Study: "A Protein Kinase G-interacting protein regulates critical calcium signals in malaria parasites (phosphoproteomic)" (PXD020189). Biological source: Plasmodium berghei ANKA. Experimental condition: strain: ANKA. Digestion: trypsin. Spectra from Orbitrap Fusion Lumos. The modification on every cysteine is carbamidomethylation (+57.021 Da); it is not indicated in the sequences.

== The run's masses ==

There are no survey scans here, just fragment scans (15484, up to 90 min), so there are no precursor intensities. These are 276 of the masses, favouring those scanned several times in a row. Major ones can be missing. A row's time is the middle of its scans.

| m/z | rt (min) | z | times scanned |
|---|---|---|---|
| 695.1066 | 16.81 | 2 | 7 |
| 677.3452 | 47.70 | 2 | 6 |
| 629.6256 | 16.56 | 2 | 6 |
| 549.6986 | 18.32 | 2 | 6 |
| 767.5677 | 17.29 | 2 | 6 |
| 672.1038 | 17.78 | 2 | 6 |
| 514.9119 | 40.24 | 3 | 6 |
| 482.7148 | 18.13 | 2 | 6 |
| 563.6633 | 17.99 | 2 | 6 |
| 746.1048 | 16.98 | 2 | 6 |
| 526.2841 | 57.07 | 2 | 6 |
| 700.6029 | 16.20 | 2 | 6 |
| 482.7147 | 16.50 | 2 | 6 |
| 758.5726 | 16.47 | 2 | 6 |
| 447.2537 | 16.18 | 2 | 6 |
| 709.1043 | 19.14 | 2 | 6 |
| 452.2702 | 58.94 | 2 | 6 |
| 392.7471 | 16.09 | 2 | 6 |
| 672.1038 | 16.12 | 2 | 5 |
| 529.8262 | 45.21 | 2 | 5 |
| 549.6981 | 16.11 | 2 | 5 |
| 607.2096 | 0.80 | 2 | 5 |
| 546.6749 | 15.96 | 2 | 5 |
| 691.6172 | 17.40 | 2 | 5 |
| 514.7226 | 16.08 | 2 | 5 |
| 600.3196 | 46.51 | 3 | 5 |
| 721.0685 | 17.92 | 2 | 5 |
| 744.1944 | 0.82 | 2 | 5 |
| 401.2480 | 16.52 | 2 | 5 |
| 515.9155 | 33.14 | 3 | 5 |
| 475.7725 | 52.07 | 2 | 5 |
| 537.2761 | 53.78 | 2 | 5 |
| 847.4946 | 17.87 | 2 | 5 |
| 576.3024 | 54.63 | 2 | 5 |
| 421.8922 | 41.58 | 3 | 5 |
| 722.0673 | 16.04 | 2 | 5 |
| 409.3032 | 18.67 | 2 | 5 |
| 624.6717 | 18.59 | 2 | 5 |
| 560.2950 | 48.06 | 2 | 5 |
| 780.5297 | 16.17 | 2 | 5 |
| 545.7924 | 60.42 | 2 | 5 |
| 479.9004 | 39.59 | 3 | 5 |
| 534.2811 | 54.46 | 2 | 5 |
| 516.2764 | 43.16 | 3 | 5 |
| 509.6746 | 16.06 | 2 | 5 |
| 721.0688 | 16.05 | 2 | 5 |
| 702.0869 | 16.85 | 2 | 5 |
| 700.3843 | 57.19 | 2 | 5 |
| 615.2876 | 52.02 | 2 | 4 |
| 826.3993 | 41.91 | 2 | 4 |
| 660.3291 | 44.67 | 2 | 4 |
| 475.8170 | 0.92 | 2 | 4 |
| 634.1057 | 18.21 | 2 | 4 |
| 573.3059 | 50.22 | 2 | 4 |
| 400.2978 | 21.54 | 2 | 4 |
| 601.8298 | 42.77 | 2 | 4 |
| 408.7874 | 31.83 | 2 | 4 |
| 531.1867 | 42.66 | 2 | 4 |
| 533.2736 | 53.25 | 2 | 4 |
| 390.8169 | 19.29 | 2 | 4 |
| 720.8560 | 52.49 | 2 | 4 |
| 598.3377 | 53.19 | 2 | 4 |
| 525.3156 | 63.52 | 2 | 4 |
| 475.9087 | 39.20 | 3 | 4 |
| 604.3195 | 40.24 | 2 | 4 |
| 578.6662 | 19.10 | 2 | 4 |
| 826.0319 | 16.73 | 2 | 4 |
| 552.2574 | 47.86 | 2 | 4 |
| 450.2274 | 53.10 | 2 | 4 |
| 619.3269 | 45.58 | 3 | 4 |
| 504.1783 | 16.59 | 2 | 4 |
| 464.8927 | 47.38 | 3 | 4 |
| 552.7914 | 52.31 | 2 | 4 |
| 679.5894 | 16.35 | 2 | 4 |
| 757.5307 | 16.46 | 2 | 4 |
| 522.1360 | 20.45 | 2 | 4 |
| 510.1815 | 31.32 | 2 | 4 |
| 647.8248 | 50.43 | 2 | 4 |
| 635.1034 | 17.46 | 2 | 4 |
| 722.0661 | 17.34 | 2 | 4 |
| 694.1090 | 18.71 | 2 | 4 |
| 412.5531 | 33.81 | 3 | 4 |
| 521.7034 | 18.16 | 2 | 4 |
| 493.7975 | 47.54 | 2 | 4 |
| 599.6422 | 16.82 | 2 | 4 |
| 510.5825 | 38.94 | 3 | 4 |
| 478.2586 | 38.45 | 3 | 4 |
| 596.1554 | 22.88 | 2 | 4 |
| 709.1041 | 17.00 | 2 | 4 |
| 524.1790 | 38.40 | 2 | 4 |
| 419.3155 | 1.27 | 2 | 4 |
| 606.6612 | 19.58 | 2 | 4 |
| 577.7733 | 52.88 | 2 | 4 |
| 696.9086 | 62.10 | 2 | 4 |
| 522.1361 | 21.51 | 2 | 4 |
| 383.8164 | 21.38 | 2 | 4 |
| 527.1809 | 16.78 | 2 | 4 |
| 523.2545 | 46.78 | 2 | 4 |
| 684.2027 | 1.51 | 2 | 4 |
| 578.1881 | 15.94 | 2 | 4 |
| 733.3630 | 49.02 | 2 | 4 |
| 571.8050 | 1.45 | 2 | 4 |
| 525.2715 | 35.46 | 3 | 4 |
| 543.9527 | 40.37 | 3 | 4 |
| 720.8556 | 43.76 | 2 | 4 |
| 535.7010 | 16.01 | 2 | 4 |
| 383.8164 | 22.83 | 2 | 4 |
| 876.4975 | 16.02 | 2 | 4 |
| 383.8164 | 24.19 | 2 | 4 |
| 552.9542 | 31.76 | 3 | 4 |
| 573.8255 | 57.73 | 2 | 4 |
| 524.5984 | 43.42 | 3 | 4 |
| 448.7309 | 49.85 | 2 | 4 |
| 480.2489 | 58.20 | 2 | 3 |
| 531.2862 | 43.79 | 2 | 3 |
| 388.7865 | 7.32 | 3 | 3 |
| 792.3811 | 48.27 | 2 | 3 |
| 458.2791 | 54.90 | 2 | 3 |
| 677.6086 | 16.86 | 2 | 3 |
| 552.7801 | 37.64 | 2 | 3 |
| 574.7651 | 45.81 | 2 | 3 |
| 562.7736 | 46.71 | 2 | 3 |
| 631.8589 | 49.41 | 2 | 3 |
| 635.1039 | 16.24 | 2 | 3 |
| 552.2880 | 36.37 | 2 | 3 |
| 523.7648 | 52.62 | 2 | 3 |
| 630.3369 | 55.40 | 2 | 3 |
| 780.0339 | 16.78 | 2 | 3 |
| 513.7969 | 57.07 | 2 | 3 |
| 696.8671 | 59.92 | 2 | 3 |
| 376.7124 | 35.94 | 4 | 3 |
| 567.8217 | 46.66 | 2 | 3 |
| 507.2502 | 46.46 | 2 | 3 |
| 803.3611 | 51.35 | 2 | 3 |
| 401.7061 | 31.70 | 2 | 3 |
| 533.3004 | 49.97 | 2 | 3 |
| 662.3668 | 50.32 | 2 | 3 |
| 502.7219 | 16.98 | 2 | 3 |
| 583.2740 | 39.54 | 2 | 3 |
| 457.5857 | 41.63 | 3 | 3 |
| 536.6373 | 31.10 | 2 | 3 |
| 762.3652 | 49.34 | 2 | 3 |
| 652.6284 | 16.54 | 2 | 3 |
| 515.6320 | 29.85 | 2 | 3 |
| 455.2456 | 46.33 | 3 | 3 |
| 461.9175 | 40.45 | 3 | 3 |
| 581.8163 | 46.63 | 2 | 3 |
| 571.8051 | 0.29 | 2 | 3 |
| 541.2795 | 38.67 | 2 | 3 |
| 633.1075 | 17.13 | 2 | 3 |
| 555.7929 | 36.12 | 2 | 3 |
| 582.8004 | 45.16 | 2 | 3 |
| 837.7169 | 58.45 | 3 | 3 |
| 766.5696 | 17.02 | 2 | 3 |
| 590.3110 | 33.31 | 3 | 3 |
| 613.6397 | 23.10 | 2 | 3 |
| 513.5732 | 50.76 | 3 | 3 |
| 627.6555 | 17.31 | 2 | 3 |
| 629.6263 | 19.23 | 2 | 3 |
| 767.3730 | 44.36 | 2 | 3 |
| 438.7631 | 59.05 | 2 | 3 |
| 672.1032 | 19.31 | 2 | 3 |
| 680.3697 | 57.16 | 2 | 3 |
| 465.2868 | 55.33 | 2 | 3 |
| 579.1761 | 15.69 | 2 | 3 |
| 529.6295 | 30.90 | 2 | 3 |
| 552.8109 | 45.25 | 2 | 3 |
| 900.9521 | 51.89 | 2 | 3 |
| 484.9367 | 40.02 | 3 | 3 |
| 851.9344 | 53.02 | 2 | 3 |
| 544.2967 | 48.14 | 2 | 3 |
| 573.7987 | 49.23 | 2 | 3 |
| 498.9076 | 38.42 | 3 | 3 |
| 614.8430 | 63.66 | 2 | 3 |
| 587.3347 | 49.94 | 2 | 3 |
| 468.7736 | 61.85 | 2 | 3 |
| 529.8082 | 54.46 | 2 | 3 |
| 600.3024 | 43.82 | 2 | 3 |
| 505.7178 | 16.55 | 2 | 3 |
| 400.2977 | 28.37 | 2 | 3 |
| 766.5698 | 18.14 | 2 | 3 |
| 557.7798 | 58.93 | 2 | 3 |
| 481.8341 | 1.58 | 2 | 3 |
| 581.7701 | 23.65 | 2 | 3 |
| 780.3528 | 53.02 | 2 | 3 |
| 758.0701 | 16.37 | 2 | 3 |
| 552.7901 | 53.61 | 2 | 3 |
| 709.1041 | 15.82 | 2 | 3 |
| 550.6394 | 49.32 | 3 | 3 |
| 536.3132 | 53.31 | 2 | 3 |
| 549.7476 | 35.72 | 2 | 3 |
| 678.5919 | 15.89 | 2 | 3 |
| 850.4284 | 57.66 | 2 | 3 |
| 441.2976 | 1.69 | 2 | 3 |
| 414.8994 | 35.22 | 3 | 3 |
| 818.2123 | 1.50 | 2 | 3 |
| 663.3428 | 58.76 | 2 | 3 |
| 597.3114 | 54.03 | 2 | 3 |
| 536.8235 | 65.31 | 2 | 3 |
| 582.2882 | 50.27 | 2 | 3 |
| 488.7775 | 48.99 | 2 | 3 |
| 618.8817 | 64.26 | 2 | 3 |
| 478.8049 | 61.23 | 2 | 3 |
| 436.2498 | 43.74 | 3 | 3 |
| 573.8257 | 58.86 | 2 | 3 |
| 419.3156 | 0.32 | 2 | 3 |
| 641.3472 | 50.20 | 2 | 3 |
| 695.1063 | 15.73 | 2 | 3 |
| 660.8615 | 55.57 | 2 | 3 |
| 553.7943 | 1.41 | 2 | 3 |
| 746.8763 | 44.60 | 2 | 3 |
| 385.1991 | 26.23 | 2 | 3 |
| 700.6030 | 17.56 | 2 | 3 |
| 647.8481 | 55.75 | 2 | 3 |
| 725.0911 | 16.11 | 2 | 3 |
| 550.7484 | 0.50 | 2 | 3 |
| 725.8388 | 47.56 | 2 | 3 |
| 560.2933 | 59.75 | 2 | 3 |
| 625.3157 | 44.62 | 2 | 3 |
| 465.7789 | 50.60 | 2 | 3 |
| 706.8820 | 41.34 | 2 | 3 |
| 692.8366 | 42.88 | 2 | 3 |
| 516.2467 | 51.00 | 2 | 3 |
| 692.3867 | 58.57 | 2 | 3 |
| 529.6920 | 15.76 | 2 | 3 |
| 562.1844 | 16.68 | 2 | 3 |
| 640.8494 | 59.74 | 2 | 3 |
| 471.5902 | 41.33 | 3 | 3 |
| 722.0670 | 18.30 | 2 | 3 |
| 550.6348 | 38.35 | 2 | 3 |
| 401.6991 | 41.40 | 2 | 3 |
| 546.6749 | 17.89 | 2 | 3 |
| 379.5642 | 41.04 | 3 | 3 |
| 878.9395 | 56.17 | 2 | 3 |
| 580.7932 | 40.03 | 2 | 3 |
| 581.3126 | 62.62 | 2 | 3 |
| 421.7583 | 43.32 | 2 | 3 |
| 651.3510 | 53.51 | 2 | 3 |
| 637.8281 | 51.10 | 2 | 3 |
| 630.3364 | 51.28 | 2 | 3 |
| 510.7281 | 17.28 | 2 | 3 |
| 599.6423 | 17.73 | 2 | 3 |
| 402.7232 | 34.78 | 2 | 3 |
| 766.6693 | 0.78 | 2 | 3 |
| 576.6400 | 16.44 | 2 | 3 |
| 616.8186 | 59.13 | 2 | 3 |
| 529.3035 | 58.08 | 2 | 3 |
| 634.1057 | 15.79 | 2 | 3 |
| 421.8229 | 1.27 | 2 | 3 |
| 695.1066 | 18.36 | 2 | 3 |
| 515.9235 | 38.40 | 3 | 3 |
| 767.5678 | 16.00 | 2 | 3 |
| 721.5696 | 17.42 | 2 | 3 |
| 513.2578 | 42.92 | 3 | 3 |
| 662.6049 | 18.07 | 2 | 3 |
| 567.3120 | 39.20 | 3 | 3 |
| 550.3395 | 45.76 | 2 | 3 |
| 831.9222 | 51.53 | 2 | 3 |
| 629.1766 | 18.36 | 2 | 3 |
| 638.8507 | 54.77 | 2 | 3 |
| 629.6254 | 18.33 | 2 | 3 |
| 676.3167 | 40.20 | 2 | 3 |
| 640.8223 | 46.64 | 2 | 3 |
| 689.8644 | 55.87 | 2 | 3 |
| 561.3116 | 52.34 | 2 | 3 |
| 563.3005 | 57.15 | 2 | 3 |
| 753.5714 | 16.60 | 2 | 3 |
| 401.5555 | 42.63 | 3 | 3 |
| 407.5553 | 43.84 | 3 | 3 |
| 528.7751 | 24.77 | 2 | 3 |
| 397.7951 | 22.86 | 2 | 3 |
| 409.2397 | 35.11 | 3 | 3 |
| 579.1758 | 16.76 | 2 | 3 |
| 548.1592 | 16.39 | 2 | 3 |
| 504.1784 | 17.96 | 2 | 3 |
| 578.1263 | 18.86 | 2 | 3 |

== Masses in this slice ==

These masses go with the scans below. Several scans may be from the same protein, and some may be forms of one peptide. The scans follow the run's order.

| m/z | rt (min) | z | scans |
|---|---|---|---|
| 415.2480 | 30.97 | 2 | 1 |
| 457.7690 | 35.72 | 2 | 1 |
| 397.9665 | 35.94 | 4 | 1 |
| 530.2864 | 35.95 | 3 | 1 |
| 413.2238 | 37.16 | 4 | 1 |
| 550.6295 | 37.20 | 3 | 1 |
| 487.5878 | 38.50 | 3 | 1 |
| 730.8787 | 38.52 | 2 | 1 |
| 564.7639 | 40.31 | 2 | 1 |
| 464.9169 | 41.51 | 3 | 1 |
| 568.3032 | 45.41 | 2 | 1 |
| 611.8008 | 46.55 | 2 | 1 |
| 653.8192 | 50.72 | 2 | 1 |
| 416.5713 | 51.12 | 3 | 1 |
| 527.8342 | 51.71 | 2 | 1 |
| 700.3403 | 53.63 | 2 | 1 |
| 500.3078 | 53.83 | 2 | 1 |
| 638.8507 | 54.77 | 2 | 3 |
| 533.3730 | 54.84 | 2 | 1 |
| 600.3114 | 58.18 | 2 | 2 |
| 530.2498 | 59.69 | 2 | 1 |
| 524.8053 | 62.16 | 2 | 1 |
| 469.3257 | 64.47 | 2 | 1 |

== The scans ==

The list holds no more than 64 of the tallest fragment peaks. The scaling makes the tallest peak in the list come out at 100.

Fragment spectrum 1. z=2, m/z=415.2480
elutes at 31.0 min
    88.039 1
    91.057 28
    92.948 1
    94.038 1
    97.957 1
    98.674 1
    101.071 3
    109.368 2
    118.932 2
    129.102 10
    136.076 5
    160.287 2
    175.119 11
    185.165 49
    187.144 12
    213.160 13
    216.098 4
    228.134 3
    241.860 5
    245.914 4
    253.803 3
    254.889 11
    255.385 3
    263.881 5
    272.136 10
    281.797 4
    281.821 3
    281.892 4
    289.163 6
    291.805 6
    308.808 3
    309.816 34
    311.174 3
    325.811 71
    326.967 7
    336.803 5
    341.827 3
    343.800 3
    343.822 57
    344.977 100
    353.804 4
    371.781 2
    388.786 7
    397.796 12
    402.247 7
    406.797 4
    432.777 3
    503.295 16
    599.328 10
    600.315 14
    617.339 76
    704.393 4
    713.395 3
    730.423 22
First choice: VLNTINR 0.99
Protein: Dynein heavy chain, putative (PBANKA_0507300, A0A509AIQ6)
Marked peaks: [(175.12, "y1"), (289.16, "y2"), (402.25, "y3"), (503.30, "y4"), (617.34, "y5"), (730.42, "y6"), (213.16, "b2"), (272.14, "y2-NH3"), (599.33, "y5-H2O"), (600.32, "y5-NH3"), (713.40, "y6-NH3"), (185.17, "a2")]

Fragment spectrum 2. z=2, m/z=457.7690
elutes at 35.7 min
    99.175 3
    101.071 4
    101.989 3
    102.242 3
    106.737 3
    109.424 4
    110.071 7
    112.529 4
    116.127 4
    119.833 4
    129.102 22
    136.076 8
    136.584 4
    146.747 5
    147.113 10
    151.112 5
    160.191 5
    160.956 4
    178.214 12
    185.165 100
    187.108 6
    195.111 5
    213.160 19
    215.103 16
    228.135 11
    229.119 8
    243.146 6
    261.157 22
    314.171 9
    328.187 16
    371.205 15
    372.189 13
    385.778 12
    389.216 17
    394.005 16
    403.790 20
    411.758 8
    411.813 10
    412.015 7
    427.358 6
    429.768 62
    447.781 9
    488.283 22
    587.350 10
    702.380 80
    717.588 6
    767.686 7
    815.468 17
First choice: VIDVVQNK 0.99
Protein: Dynein heavy chain, putative (PBANKA_0507300, A0A509AIQ6)
Marked peaks: [(147.11, "y1"), (261.16, "y2"), (389.22, "y3"), (488.28, "y4"), (587.35, "y5"), (702.38, "y6"), (815.47, "y7"), (213.16, "b2"), (328.19, "b3"), (129.10, "y1-H2O"), (243.15, "y2-H2O"), (371.21, "y3-H2O"), (372.19, "y3-NH3"), (185.17, "a2"), (187.11, "int. DV-CO"), (215.10, "int. DV"), (228.14, "int. VQ"), (229.12, "int. ID"), (314.17, "int. DVV"), (101.07, "Q immonium")]

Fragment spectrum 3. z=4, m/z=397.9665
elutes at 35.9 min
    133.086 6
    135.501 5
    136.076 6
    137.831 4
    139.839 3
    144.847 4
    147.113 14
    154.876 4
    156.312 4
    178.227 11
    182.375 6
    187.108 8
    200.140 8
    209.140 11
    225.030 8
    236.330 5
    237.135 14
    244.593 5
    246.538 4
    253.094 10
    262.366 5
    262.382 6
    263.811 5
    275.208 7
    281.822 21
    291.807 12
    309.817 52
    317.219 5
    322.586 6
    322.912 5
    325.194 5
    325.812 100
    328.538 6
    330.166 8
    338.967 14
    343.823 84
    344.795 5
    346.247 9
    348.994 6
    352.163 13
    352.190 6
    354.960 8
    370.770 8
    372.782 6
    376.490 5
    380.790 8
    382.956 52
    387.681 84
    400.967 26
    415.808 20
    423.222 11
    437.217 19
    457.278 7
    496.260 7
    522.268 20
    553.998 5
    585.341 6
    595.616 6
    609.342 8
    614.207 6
First choice: HVDAVHDVIEQAKK 0.99
Protein: Dynein heavy chain, putative (PBANKA_0507300, A0A509AIQ6)
Marked peaks: [(147.11, "y1"), (275.21, "y2"), (346.25, "y3"), (237.14, "b2"), (352.16, "b3"), (522.27, "b5"), (330.17, "b6 2+"), (387.68, "b7 2+"), (437.22, "b8 2+"), (457.28, "y4-NH3"), (585.34, "y5-H2O"), (209.14, "a2")]

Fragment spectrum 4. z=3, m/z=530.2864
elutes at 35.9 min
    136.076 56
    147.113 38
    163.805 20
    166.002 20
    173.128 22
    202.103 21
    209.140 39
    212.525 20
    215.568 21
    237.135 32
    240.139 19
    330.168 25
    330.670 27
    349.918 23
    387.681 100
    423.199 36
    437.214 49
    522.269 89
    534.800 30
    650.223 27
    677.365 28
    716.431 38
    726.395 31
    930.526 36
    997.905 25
Same neutral mass as scan 3, at another charge and at about the same time. Recurring here: scan 3's b2, b5, b6 2+, b7 2+, b8 2+ and y1.
First choice: HVDAVHDVIEQAKK 0.99
Protein: Dynein heavy chain, putative (PBANKA_0507300, A0A509AIQ6)
Marked peaks: [(147.11, "y1"), (716.43, "y6"), (930.53, "y8"), (726.40, "y13 2+"), (237.14, "b2"), (423.20, "b4"), (522.27, "b5"), (330.17, "b6 2+"), (387.68, "b7 2+"), (437.21, "b8 2+"), (209.14, "a2")]

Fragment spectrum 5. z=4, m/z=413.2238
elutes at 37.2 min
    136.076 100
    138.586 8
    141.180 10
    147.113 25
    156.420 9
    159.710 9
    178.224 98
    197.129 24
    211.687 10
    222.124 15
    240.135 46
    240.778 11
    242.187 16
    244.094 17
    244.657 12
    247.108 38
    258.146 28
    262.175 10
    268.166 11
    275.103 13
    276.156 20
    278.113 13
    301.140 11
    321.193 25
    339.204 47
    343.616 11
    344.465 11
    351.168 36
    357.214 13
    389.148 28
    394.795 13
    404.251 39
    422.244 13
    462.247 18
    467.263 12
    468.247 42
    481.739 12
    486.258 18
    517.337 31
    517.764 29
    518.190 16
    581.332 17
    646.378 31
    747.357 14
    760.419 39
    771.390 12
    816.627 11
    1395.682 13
First choice: EKVEIQYNEIKEK 0.99
Protein: Dynein heavy chain, putative (PBANKA_0507300, A0A509AIQ6)
Marked peaks: [(147.11, "y1"), (276.16, "y2"), (404.25, "y3"), (517.34, "y4"), (646.38, "y5"), (760.42, "y6"), (462.25, "y7 2+"), (258.15, "b2"), (357.21, "b3"), (486.26, "b4"), (517.76, "y8-NH3 2+"), (240.14, "b2-H2O"), (339.20, "b3-H2O"), (468.25, "b4-H2O"), (581.33, "b5-H2O"), (242.19, "int. IK"), (244.09, "int. NE"), (278.11, "int. YN"), (136.08, "Y immonium")]

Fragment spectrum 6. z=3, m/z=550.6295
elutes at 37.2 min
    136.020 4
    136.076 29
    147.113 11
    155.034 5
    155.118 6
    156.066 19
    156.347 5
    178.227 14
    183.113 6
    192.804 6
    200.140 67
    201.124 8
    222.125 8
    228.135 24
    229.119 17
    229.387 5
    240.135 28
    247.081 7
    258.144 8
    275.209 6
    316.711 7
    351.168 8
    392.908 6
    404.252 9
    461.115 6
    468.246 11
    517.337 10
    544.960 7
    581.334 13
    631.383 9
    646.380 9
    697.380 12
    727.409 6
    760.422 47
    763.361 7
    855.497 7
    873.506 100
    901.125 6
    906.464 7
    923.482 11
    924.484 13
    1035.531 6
The same neutral mass as scan 5, at another charge and at about the same time. Shared peaks include that scan's b2, y1, y3, y4, y5 and y6.
First choice: EKVEIQYNEIKEK 0.99
Protein: Dynein heavy chain, putative (PBANKA_0507300, A0A509AIQ6)
Marked peaks: [(147.11, "y1"), (404.25, "y3"), (517.34, "y4"), (646.38, "y5"), (760.42, "y6"), (923.48, "y7"), (258.14, "b2"), (906.46, "y7-NH3"), (240.14, "b2-H2O"), (468.25, "b4-H2O"), (581.33, "b5-H2O"), (544.96, "parent-NH3 3+"), (136.08, "Y immonium"), (924.48, "y7 iso1")]

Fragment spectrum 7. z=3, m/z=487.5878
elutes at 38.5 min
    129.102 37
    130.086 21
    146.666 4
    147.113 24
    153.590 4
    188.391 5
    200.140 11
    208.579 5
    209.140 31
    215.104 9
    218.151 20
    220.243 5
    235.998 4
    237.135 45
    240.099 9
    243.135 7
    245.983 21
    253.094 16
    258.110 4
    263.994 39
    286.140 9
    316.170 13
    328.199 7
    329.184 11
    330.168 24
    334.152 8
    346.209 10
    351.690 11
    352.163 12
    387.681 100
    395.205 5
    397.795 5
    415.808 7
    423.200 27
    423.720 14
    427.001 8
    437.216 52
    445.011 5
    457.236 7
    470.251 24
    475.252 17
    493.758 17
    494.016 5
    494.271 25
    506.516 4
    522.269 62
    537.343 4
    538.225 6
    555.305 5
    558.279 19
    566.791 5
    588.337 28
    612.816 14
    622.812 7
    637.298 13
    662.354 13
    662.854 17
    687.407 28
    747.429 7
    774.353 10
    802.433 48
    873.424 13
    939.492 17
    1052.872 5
Compared with scan 3, this peptide measures about 128.10 Da lighter. The peaks in common include that scan's b2, b3, b5, b6 2+, b7 2+, b8 2+ and y1. Shifted by that mass: scan 3's y3 to 218.15 (y2 here).
First choice: HVDAVHDVIEQAK 0.99
Protein: Dynein heavy chain, putative (PBANKA_0507300, A0A509AIQ6)
Marked peaks: [(147.11, "y1"), (218.15, "y2"), (346.21, "y3"), (475.25, "y4"), (588.34, "y5"), (687.41, "y6"), (802.43, "y7"), (939.49, "y8"), (470.25, "y8 2+"), (555.31, "y10 2+"), (612.82, "y11 2+"), (662.35, "y12 2+"), (237.14, "b2"), (352.16, "b3"), (423.20, "b4"), (522.27, "b5"), (330.17, "b6 2+"), (774.35, "b7"), (387.68, "b7 2+"), (873.42, "b8"), (437.22, "b8 2+"), (493.76, "b9 2+"), (558.28, "b10 2+"), (129.10, "y1-H2O"), (130.09, "y1-NH3"), (200.14, "y2-H2O"), (328.20, "y3-H2O"), (329.18, "y3-NH3"), (334.15, "b3-H2O"), (209.14, "a2"), (395.21, "a4"), (494.27, "a5"), (215.10, "int. VD"), (240.10, "int. EQ-H2O"), (243.14, "int. IE"), (253.09, "int. HD"), (258.11, "int. EQ"), (286.14, "int. VDA"), (662.85, "y12 2+ iso1")]

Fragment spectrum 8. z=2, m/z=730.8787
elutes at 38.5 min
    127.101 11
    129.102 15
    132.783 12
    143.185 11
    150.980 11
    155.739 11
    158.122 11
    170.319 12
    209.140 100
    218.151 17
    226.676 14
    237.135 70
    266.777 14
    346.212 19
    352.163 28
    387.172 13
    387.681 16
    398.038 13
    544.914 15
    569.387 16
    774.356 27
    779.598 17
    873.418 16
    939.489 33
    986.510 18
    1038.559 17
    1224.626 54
Same neutral mass as scan 7, at another charge and at about the same time. Recurring here: that scan's b2, b3, b7, b7 2+, b8, y2, y3 and y8.
First choice: HVDAVHDVIEQAK 0.99
Protein: Dynein heavy chain, putative (PBANKA_0507300, A0A509AIQ6)
Marked peaks: [(218.15, "y2"), (346.21, "y3"), (939.49, "y8"), (1038.56, "y9"), (1224.63, "y11"), (237.14, "b2"), (352.16, "b3"), (774.36, "b7"), (387.68, "b7 2+"), (873.42, "b8"), (986.51, "b9"), (129.10, "y1-H2O"), (209.14, "a2")]

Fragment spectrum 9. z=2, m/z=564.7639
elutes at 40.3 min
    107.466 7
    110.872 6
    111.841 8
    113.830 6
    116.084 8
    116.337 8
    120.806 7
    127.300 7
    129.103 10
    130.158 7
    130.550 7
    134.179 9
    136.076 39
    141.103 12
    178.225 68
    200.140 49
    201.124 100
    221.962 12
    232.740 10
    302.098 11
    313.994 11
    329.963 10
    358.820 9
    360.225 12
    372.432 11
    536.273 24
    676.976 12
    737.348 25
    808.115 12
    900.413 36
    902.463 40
First choice: DIYNSPYEK 0.80; or something unlisted 0.20
Protein: Dynein heavy chain, putative (PBANKA_0507300, A0A509AIQ6), if the peptide is right
Marked peaks: [(536.27, "y4"), (737.35, "y6"), (900.41, "y7"), (129.10, "y1-H2O"), (201.12, "a2"), (136.08, "Y immonium")]

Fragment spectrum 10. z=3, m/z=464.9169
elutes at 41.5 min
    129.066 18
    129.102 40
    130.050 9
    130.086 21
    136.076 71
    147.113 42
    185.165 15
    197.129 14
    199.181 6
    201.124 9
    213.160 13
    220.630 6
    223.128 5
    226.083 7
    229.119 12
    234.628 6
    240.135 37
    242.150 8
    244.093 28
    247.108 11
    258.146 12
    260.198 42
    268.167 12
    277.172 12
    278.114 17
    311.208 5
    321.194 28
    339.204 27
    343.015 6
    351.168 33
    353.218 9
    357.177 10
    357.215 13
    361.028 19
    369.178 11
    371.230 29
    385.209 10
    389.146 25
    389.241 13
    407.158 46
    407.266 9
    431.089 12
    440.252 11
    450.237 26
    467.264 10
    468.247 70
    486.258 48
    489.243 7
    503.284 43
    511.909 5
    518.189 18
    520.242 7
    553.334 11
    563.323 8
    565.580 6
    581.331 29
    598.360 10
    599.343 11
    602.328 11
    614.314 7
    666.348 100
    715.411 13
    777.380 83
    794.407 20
Relative to scan 5, the neutral mass is about 257.14 Da lighter. The peaks in common include scan 5's b2, b3, b4 and y1. Moved by the same mass: that scan's y4 to 260.20 (y2 here), y5 to 389.24 (y3 here), y6 to 503.28 (y4 here).
First choice: EKVEIQYNEIK 0.99
Protein: Dynein heavy chain, putative (PBANKA_0507300, A0A509AIQ6)
Marked peaks: [(147.11, "y1"), (260.20, "y2"), (389.24, "y3"), (503.28, "y4"), (666.35, "y5"), (794.41, "y6"), (258.15, "b2"), (357.22, "b3"), (486.26, "b4"), (599.34, "b5"), (129.10, "y1-H2O"), (130.09, "y1-NH3"), (371.23, "y3-H2O"), (777.38, "y6-NH3"), (240.14, "b2-H2O"), (339.20, "b3-H2O"), (468.25, "b4-H2O"), (234.63, "b4-H2O 2+"), (581.33, "b5-H2O"), (201.12, "int. VE-CO"), (226.08, "int. NE-H2O"), (229.12, "int. VE"), (242.15, "int. IQ"), (244.09, "int. NE"), (278.11, "int. YN"), (357.18, "int. NEI"), (389.15, "int. YNE-H2O"), (407.16, "int. YNE"), (520.24, "int. YNEI"), (136.08, "Y immonium")]

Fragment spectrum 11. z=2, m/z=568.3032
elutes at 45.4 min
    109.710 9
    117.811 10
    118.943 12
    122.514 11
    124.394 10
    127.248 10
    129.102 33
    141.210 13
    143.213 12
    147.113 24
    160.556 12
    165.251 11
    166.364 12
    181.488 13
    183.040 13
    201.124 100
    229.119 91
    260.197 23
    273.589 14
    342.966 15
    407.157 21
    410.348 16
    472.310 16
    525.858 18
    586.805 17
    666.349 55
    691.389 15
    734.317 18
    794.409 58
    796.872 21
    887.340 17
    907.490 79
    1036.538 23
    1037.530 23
Against scan 10, this peptide measures about 257.14 Da lighter. The peaks in common include scan 10's y1, y2, y5 and y6. Moved by the same mass: scan 10's b4 to 229.12 (b2 here).
First choice: VEIQYNEIK 0.99
Protein: Dynein heavy chain, putative (PBANKA_0507300, A0A509AIQ6)
Marked peaks: [(147.11, "y1"), (260.20, "y2"), (666.35, "y5"), (794.41, "y6"), (907.49, "y7"), (1036.54, "y8"), (229.12, "b2"), (129.10, "y1-H2O"), (201.12, "a2"), (407.16, "int. YNE")]

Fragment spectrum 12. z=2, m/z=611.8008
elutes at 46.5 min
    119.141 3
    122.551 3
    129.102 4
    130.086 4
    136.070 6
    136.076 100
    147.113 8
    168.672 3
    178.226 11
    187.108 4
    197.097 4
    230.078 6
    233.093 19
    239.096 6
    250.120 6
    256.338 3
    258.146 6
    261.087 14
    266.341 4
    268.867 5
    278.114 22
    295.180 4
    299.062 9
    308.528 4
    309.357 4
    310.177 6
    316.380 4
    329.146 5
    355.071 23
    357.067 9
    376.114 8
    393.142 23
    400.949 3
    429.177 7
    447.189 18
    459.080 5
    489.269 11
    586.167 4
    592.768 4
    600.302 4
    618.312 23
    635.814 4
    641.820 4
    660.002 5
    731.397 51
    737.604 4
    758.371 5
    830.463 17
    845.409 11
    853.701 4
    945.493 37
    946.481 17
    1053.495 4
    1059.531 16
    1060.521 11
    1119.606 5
First choice: YNDVLENVEK 0.99
Protein: Dynein heavy chain, putative (PBANKA_0507300, A0A509AIQ6)
Marked peaks: [(147.11, "y1"), (489.27, "y4"), (618.31, "y5"), (731.40, "y6"), (830.46, "y7"), (945.49, "y8"), (1059.53, "y9"), (278.11, "b2"), (393.14, "b3"), (129.10, "y1-H2O"), (130.09, "y1-NH3"), (258.15, "y2-H2O"), (600.30, "y5-H2O"), (261.09, "b2-NH3"), (376.11, "b3-NH3"), (250.12, "a2"), (230.08, "int. ND"), (329.15, "int. NDV"), (136.08, "Y immonium")]

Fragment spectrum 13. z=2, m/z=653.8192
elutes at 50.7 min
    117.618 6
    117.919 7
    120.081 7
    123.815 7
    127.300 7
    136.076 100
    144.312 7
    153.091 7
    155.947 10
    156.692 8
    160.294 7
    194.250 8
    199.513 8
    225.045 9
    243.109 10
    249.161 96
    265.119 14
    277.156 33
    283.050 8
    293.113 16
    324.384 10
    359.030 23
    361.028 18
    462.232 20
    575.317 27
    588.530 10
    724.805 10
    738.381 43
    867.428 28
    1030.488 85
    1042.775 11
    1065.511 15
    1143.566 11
First choice: YLYEYIGNSGK 0.99
Protein: Dynein heavy chain, putative (PBANKA_0507300, A0A509AIQ6)
Marked peaks: [(462.23, "y5"), (575.32, "y6"), (738.38, "y7"), (867.43, "y8"), (1030.49, "y9"), (1143.57, "y10"), (277.16, "b2"), (249.16, "a2"), (265.12, "int. YE-CO"), (293.11, "int. YE"), (136.08, "Y immonium")]

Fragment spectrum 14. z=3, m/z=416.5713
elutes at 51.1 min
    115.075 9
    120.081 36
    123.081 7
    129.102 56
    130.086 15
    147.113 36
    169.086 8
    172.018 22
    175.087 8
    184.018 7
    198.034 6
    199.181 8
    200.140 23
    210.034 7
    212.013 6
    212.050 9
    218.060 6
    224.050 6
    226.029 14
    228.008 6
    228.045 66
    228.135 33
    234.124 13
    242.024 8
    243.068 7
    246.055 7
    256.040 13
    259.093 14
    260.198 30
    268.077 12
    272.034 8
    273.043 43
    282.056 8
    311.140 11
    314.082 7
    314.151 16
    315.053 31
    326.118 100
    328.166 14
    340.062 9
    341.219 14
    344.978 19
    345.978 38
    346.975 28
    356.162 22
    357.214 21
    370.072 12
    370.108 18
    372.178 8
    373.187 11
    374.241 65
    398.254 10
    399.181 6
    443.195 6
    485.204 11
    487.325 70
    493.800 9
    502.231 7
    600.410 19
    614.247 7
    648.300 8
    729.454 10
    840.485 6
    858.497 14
First choice: NFKEELINLK 0.99
Protein: Dynein heavy chain, putative (PBANKA_0507300, A0A509AIQ6)
Marked peaks: [(147.11, "y1"), (260.20, "y2"), (374.24, "y3"), (487.33, "y4"), (600.41, "y5"), (729.45, "y6"), (858.50, "y7"), (493.80, "y8 2+"), (648.30, "b5"), (129.10, "y1-H2O"), (130.09, "y1-NH3"), (357.21, "y3-NH3"), (840.49, "y7-H2O"), (373.19, "b3-NH3"), (502.23, "b4-NH3"), (234.12, "a2"), (341.22, "int. LIN"), (372.18, "int. EEL"), (120.08, "F immonium")]

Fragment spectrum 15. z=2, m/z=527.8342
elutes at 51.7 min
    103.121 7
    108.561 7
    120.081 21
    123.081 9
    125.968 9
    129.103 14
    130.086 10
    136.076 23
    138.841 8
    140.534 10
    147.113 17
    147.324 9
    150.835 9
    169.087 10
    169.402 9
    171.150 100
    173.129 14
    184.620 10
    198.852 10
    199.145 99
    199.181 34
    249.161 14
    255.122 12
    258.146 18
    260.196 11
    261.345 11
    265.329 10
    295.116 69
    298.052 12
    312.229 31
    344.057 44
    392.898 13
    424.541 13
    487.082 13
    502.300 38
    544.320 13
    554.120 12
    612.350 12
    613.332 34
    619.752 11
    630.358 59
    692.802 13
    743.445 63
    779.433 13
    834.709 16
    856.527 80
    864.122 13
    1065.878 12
First choice: VVLIQAGNLK 0.99
Protein: Dynein heavy chain, putative (PBANKA_0507300, A0A509AIQ6)
Marked peaks: [(147.11, "y1"), (260.20, "y2"), (502.30, "y5"), (630.36, "y6"), (743.45, "y7"), (856.53, "y8"), (199.15, "b2"), (312.23, "b3"), (129.10, "y1-H2O"), (130.09, "y1-NH3"), (613.33, "y6-NH3"), (171.15, "a2")]

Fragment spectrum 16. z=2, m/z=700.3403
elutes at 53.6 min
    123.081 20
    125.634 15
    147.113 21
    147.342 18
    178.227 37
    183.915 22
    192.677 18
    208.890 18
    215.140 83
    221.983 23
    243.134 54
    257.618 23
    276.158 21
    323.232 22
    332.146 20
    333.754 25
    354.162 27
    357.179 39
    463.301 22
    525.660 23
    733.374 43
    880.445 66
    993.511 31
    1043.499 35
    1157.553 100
First choice: IENYFENTIEK 0.99
Protein: Dynein heavy chain, putative (PBANKA_0507300, A0A509AIQ6)
Marked peaks: [(147.11, "y1"), (276.16, "y2"), (733.37, "y6"), (880.45, "y7"), (1043.50, "y8"), (1157.55, "y9"), (243.13, "b2"), (357.18, "b3"), (215.14, "a2")]

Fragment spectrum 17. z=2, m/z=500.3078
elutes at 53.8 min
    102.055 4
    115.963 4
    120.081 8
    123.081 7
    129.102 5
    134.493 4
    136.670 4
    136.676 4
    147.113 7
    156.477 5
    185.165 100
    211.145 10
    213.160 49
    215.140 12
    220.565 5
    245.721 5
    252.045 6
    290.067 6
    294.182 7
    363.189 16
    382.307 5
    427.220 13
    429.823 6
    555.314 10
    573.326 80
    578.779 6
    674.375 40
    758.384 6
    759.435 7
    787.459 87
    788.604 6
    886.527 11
First choice: LVITPLTDK 0.99
Protein: Dynein heavy chain, putative (PBANKA_0507300, A0A509AIQ6)
Marked peaks: [(147.11, "y1"), (363.19, "y3"), (573.33, "y5"), (674.38, "y6"), (787.46, "y7"), (886.53, "y8"), (213.16, "b2"), (129.10, "y1-H2O"), (555.31, "y5-H2O"), (185.17, "a2"), (211.15, "int. PL"), (215.14, "int. IT"), (427.22, "int. PLTD")]

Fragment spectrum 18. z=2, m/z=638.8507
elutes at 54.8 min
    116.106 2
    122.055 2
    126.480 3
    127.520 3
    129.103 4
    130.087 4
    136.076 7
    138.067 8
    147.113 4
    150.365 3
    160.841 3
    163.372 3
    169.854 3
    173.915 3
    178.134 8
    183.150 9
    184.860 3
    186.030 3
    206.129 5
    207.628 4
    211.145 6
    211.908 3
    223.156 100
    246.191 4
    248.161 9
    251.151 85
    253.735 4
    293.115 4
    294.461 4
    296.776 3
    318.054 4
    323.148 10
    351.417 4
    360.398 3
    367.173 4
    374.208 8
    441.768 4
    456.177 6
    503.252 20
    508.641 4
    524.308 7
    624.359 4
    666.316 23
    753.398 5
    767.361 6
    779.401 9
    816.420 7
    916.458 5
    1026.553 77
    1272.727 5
First choice: HLPIYEYITK 0.99
Protein: Dynein heavy chain, putative (PBANKA_0507300, A0A509AIQ6)
Marked peaks: [(147.11, "y1"), (248.16, "y2"), (524.31, "y4"), (816.42, "y6"), (1026.55, "y8"), (251.15, "b2"), (624.36, "b5"), (753.40, "b6"), (916.46, "b7"), (129.10, "y1-H2O"), (130.09, "y1-NH3"), (223.16, "a2"), (183.15, "int. LP-CO"), (211.15, "int. LP"), (293.12, "int. YE"), (374.21, "int. PIY"), (456.18, "int. YEY"), (503.25, "int. PIYE"), (666.32, "int. PIYEY"), (779.40, "int. PIYEYI"), (136.08, "Y immonium")]

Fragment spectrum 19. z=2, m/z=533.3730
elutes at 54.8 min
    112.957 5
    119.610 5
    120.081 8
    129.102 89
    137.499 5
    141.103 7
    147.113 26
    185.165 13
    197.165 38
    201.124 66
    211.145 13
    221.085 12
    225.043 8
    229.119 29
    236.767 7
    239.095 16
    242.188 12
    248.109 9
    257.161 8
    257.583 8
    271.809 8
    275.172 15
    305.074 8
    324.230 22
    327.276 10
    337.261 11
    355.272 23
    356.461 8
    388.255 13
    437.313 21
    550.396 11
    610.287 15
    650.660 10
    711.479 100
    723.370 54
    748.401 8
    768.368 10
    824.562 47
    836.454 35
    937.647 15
First choice: KIIPLLLQK 0.99
Protein: Dynein heavy chain, putative (PBANKA_0507300, A0A509AIQ6)
Marked peaks: [(147.11, "y1"), (275.17, "y2"), (388.26, "y3"), (711.48, "y6"), (824.56, "y7"), (937.65, "y8"), (242.19, "b2"), (355.27, "b3"), (129.10, "y1-H2O"), (257.16, "y2-H2O"), (337.26, "b3-H2O"), (327.28, "a3"), (324.23, "int. IIP"), (437.31, "int. IIPL")]

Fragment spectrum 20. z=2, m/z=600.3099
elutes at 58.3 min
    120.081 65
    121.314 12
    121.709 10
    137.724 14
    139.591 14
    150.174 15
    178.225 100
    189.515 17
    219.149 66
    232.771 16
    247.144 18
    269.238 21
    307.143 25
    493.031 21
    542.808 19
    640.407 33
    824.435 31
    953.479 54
First choice: FVELYQLCK 0.90
Protein: Dynein heavy chain, putative (PBANKA_0507300, A0A509AIQ6)
Marked peaks: [(307.14, "y2"), (824.44, "y6"), (953.48, "y7"), (247.14, "b2"), (219.15, "a2"), (120.08, "F immonium")]

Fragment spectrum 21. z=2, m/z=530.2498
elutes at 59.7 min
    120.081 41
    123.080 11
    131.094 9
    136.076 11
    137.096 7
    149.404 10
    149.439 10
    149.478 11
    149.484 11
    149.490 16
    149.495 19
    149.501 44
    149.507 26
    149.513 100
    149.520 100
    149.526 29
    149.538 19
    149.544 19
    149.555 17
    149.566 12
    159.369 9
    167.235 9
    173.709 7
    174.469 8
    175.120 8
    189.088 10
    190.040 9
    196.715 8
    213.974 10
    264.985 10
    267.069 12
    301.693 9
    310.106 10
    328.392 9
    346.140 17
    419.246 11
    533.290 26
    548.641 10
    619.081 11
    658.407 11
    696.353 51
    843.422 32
First choice: DTFYNLMR 0.99
Protein: Dynein heavy chain, putative (PBANKA_0507300, A0A509AIQ6)
Marked peaks: [(175.12, "y1"), (419.25, "y3"), (533.29, "y4"), (696.35, "y5"), (843.42, "y6"), (346.14, "b3-H2O"), (189.09, "a2"), (120.08, "F immonium"), (136.08, "Y immonium")]

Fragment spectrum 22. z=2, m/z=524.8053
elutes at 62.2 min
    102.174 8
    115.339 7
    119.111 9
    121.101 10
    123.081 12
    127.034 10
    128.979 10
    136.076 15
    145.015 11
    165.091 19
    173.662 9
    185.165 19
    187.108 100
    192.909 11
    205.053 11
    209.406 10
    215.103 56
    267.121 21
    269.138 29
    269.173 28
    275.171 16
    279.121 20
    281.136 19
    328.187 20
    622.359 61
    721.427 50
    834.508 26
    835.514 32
First choice: DVIVSFIQK 0.99
Protein: Dynein heavy chain, putative (PBANKA_0507300, A0A509AIQ6)
Marked peaks: [(275.17, "y2"), (622.36, "y5"), (721.43, "y6"), (834.51, "y7"), (215.10, "b2"), (328.19, "b3"), (187.11, "a2")]

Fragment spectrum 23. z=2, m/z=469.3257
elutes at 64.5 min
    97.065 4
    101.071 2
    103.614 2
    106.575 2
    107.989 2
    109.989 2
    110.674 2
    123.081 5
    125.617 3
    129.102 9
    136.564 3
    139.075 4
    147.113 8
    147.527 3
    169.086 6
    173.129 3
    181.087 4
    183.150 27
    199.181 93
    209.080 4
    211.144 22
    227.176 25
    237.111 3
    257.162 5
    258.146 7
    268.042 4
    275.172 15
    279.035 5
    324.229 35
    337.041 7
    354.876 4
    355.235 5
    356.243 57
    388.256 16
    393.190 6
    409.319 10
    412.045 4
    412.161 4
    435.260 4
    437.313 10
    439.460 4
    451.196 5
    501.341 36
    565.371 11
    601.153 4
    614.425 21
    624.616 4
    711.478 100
Relative to scan 19, the neutral mass is about 128.09 Da lighter. The peaks in common include scan 19's y1, y2, y3 and y6. Shifted by that mass: scan 19's b3 to 227.18 (b2 here).
First choice: IIPLLLQK 0.99
Protein: Dynein heavy chain, putative (PBANKA_0507300, A0A509AIQ6)
Marked peaks: [(147.11, "y1"), (275.17, "y2"), (388.26, "y3"), (501.34, "y4"), (614.43, "y5"), (711.48, "y6"), (356.24, "y6 2+"), (227.18, "b2"), (324.23, "b3"), (437.31, "b4"), (129.10, "y1-H2O"), (257.16, "y2-H2O"), (258.15, "y2-NH3"), (199.18, "a2"), (409.32, "a4"), (183.15, "int. IP-CO"), (211.14, "int. IP"), (355.24, "int. LLQ"), (565.37, "int. PLLLQ"), (101.07, "Q immonium")]

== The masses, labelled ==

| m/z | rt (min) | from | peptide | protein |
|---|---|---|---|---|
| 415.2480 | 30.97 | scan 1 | VLNTINR | Dynein heavy chain, putative (A0A509AIQ6) |
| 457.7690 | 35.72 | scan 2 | VIDVVQNK | Dynein heavy chain, putative (A0A509AIQ6) |
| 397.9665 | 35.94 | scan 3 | HVDAVHDVIEQAKK | Dynein heavy chain, putative (A0A509AIQ6) |
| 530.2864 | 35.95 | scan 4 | HVDAVHDVIEQAKK | Dynein heavy chain, putative (A0A509AIQ6) |
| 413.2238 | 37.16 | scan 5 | EKVEIQYNEIKEK | Dynein heavy chain, putative (A0A509AIQ6) |
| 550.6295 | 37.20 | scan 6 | EKVEIQYNEIKEK | Dynein heavy chain, putative (A0A509AIQ6) |
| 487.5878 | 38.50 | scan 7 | HVDAVHDVIEQAK | Dynein heavy chain, putative (A0A509AIQ6) |
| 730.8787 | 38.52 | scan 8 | HVDAVHDVIEQAK | Dynein heavy chain, putative (A0A509AIQ6) |
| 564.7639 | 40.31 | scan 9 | DIYNSPYEK (uncertain) | Dynein heavy chain, putative (A0A509AIQ6), if the peptide is right |
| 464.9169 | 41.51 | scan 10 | EKVEIQYNEIK | Dynein heavy chain, putative (A0A509AIQ6) |
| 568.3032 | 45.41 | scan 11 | VEIQYNEIK | Dynein heavy chain, putative (A0A509AIQ6) |
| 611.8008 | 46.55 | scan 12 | YNDVLENVEK | Dynein heavy chain, putative (A0A509AIQ6) |
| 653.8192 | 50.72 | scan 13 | YLYEYIGNSGK | Dynein heavy chain, putative (A0A509AIQ6) |
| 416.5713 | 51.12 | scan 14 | NFKEELINLK | Dynein heavy chain, putative (A0A509AIQ6) |
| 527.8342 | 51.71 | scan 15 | VVLIQAGNLK | Dynein heavy chain, putative (A0A509AIQ6) |
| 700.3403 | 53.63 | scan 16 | IENYFENTIEK | Dynein heavy chain, putative (A0A509AIQ6) |
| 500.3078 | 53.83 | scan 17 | LVITPLTDK | Dynein heavy chain, putative (A0A509AIQ6) |
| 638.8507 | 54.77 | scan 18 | HLPIYEYITK | Dynein heavy chain, putative (A0A509AIQ6) |
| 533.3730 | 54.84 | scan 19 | KIIPLLLQK | Dynein heavy chain, putative (A0A509AIQ6) |
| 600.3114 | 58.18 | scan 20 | FVELYQLCK | Dynein heavy chain, putative (A0A509AIQ6) |
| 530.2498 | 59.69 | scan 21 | DTFYNLMR | Dynein heavy chain, putative (A0A509AIQ6) |
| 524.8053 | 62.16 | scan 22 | DVIVSFIQK | Dynein heavy chain, putative (A0A509AIQ6) |
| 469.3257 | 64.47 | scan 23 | IIPLLLQK | Dynein heavy chain, putative (A0A509AIQ6) |

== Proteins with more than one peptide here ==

- Scans 1, 2, 3, 4, 5, 6, 7, 8, 10, 11, 12, 13, 14, 15, 16, 17, 18, 19, 20, 21, 22 and 23: 19 peptides of Dynein heavy chain, putative (PBANKA_0507300, A0A509AIQ6). These scans cover residues 1029-1039, 1242-1249, 1266-1273, 1283-1291, 1308-1317, 1320-1332, 1350-1359, 1475-1484, 1584-1590, 1641-1654, 2105-2113, 2153-2172, 2344-2352 and 2370-2379 of its 5309 residues. Scan 9 may belong here too.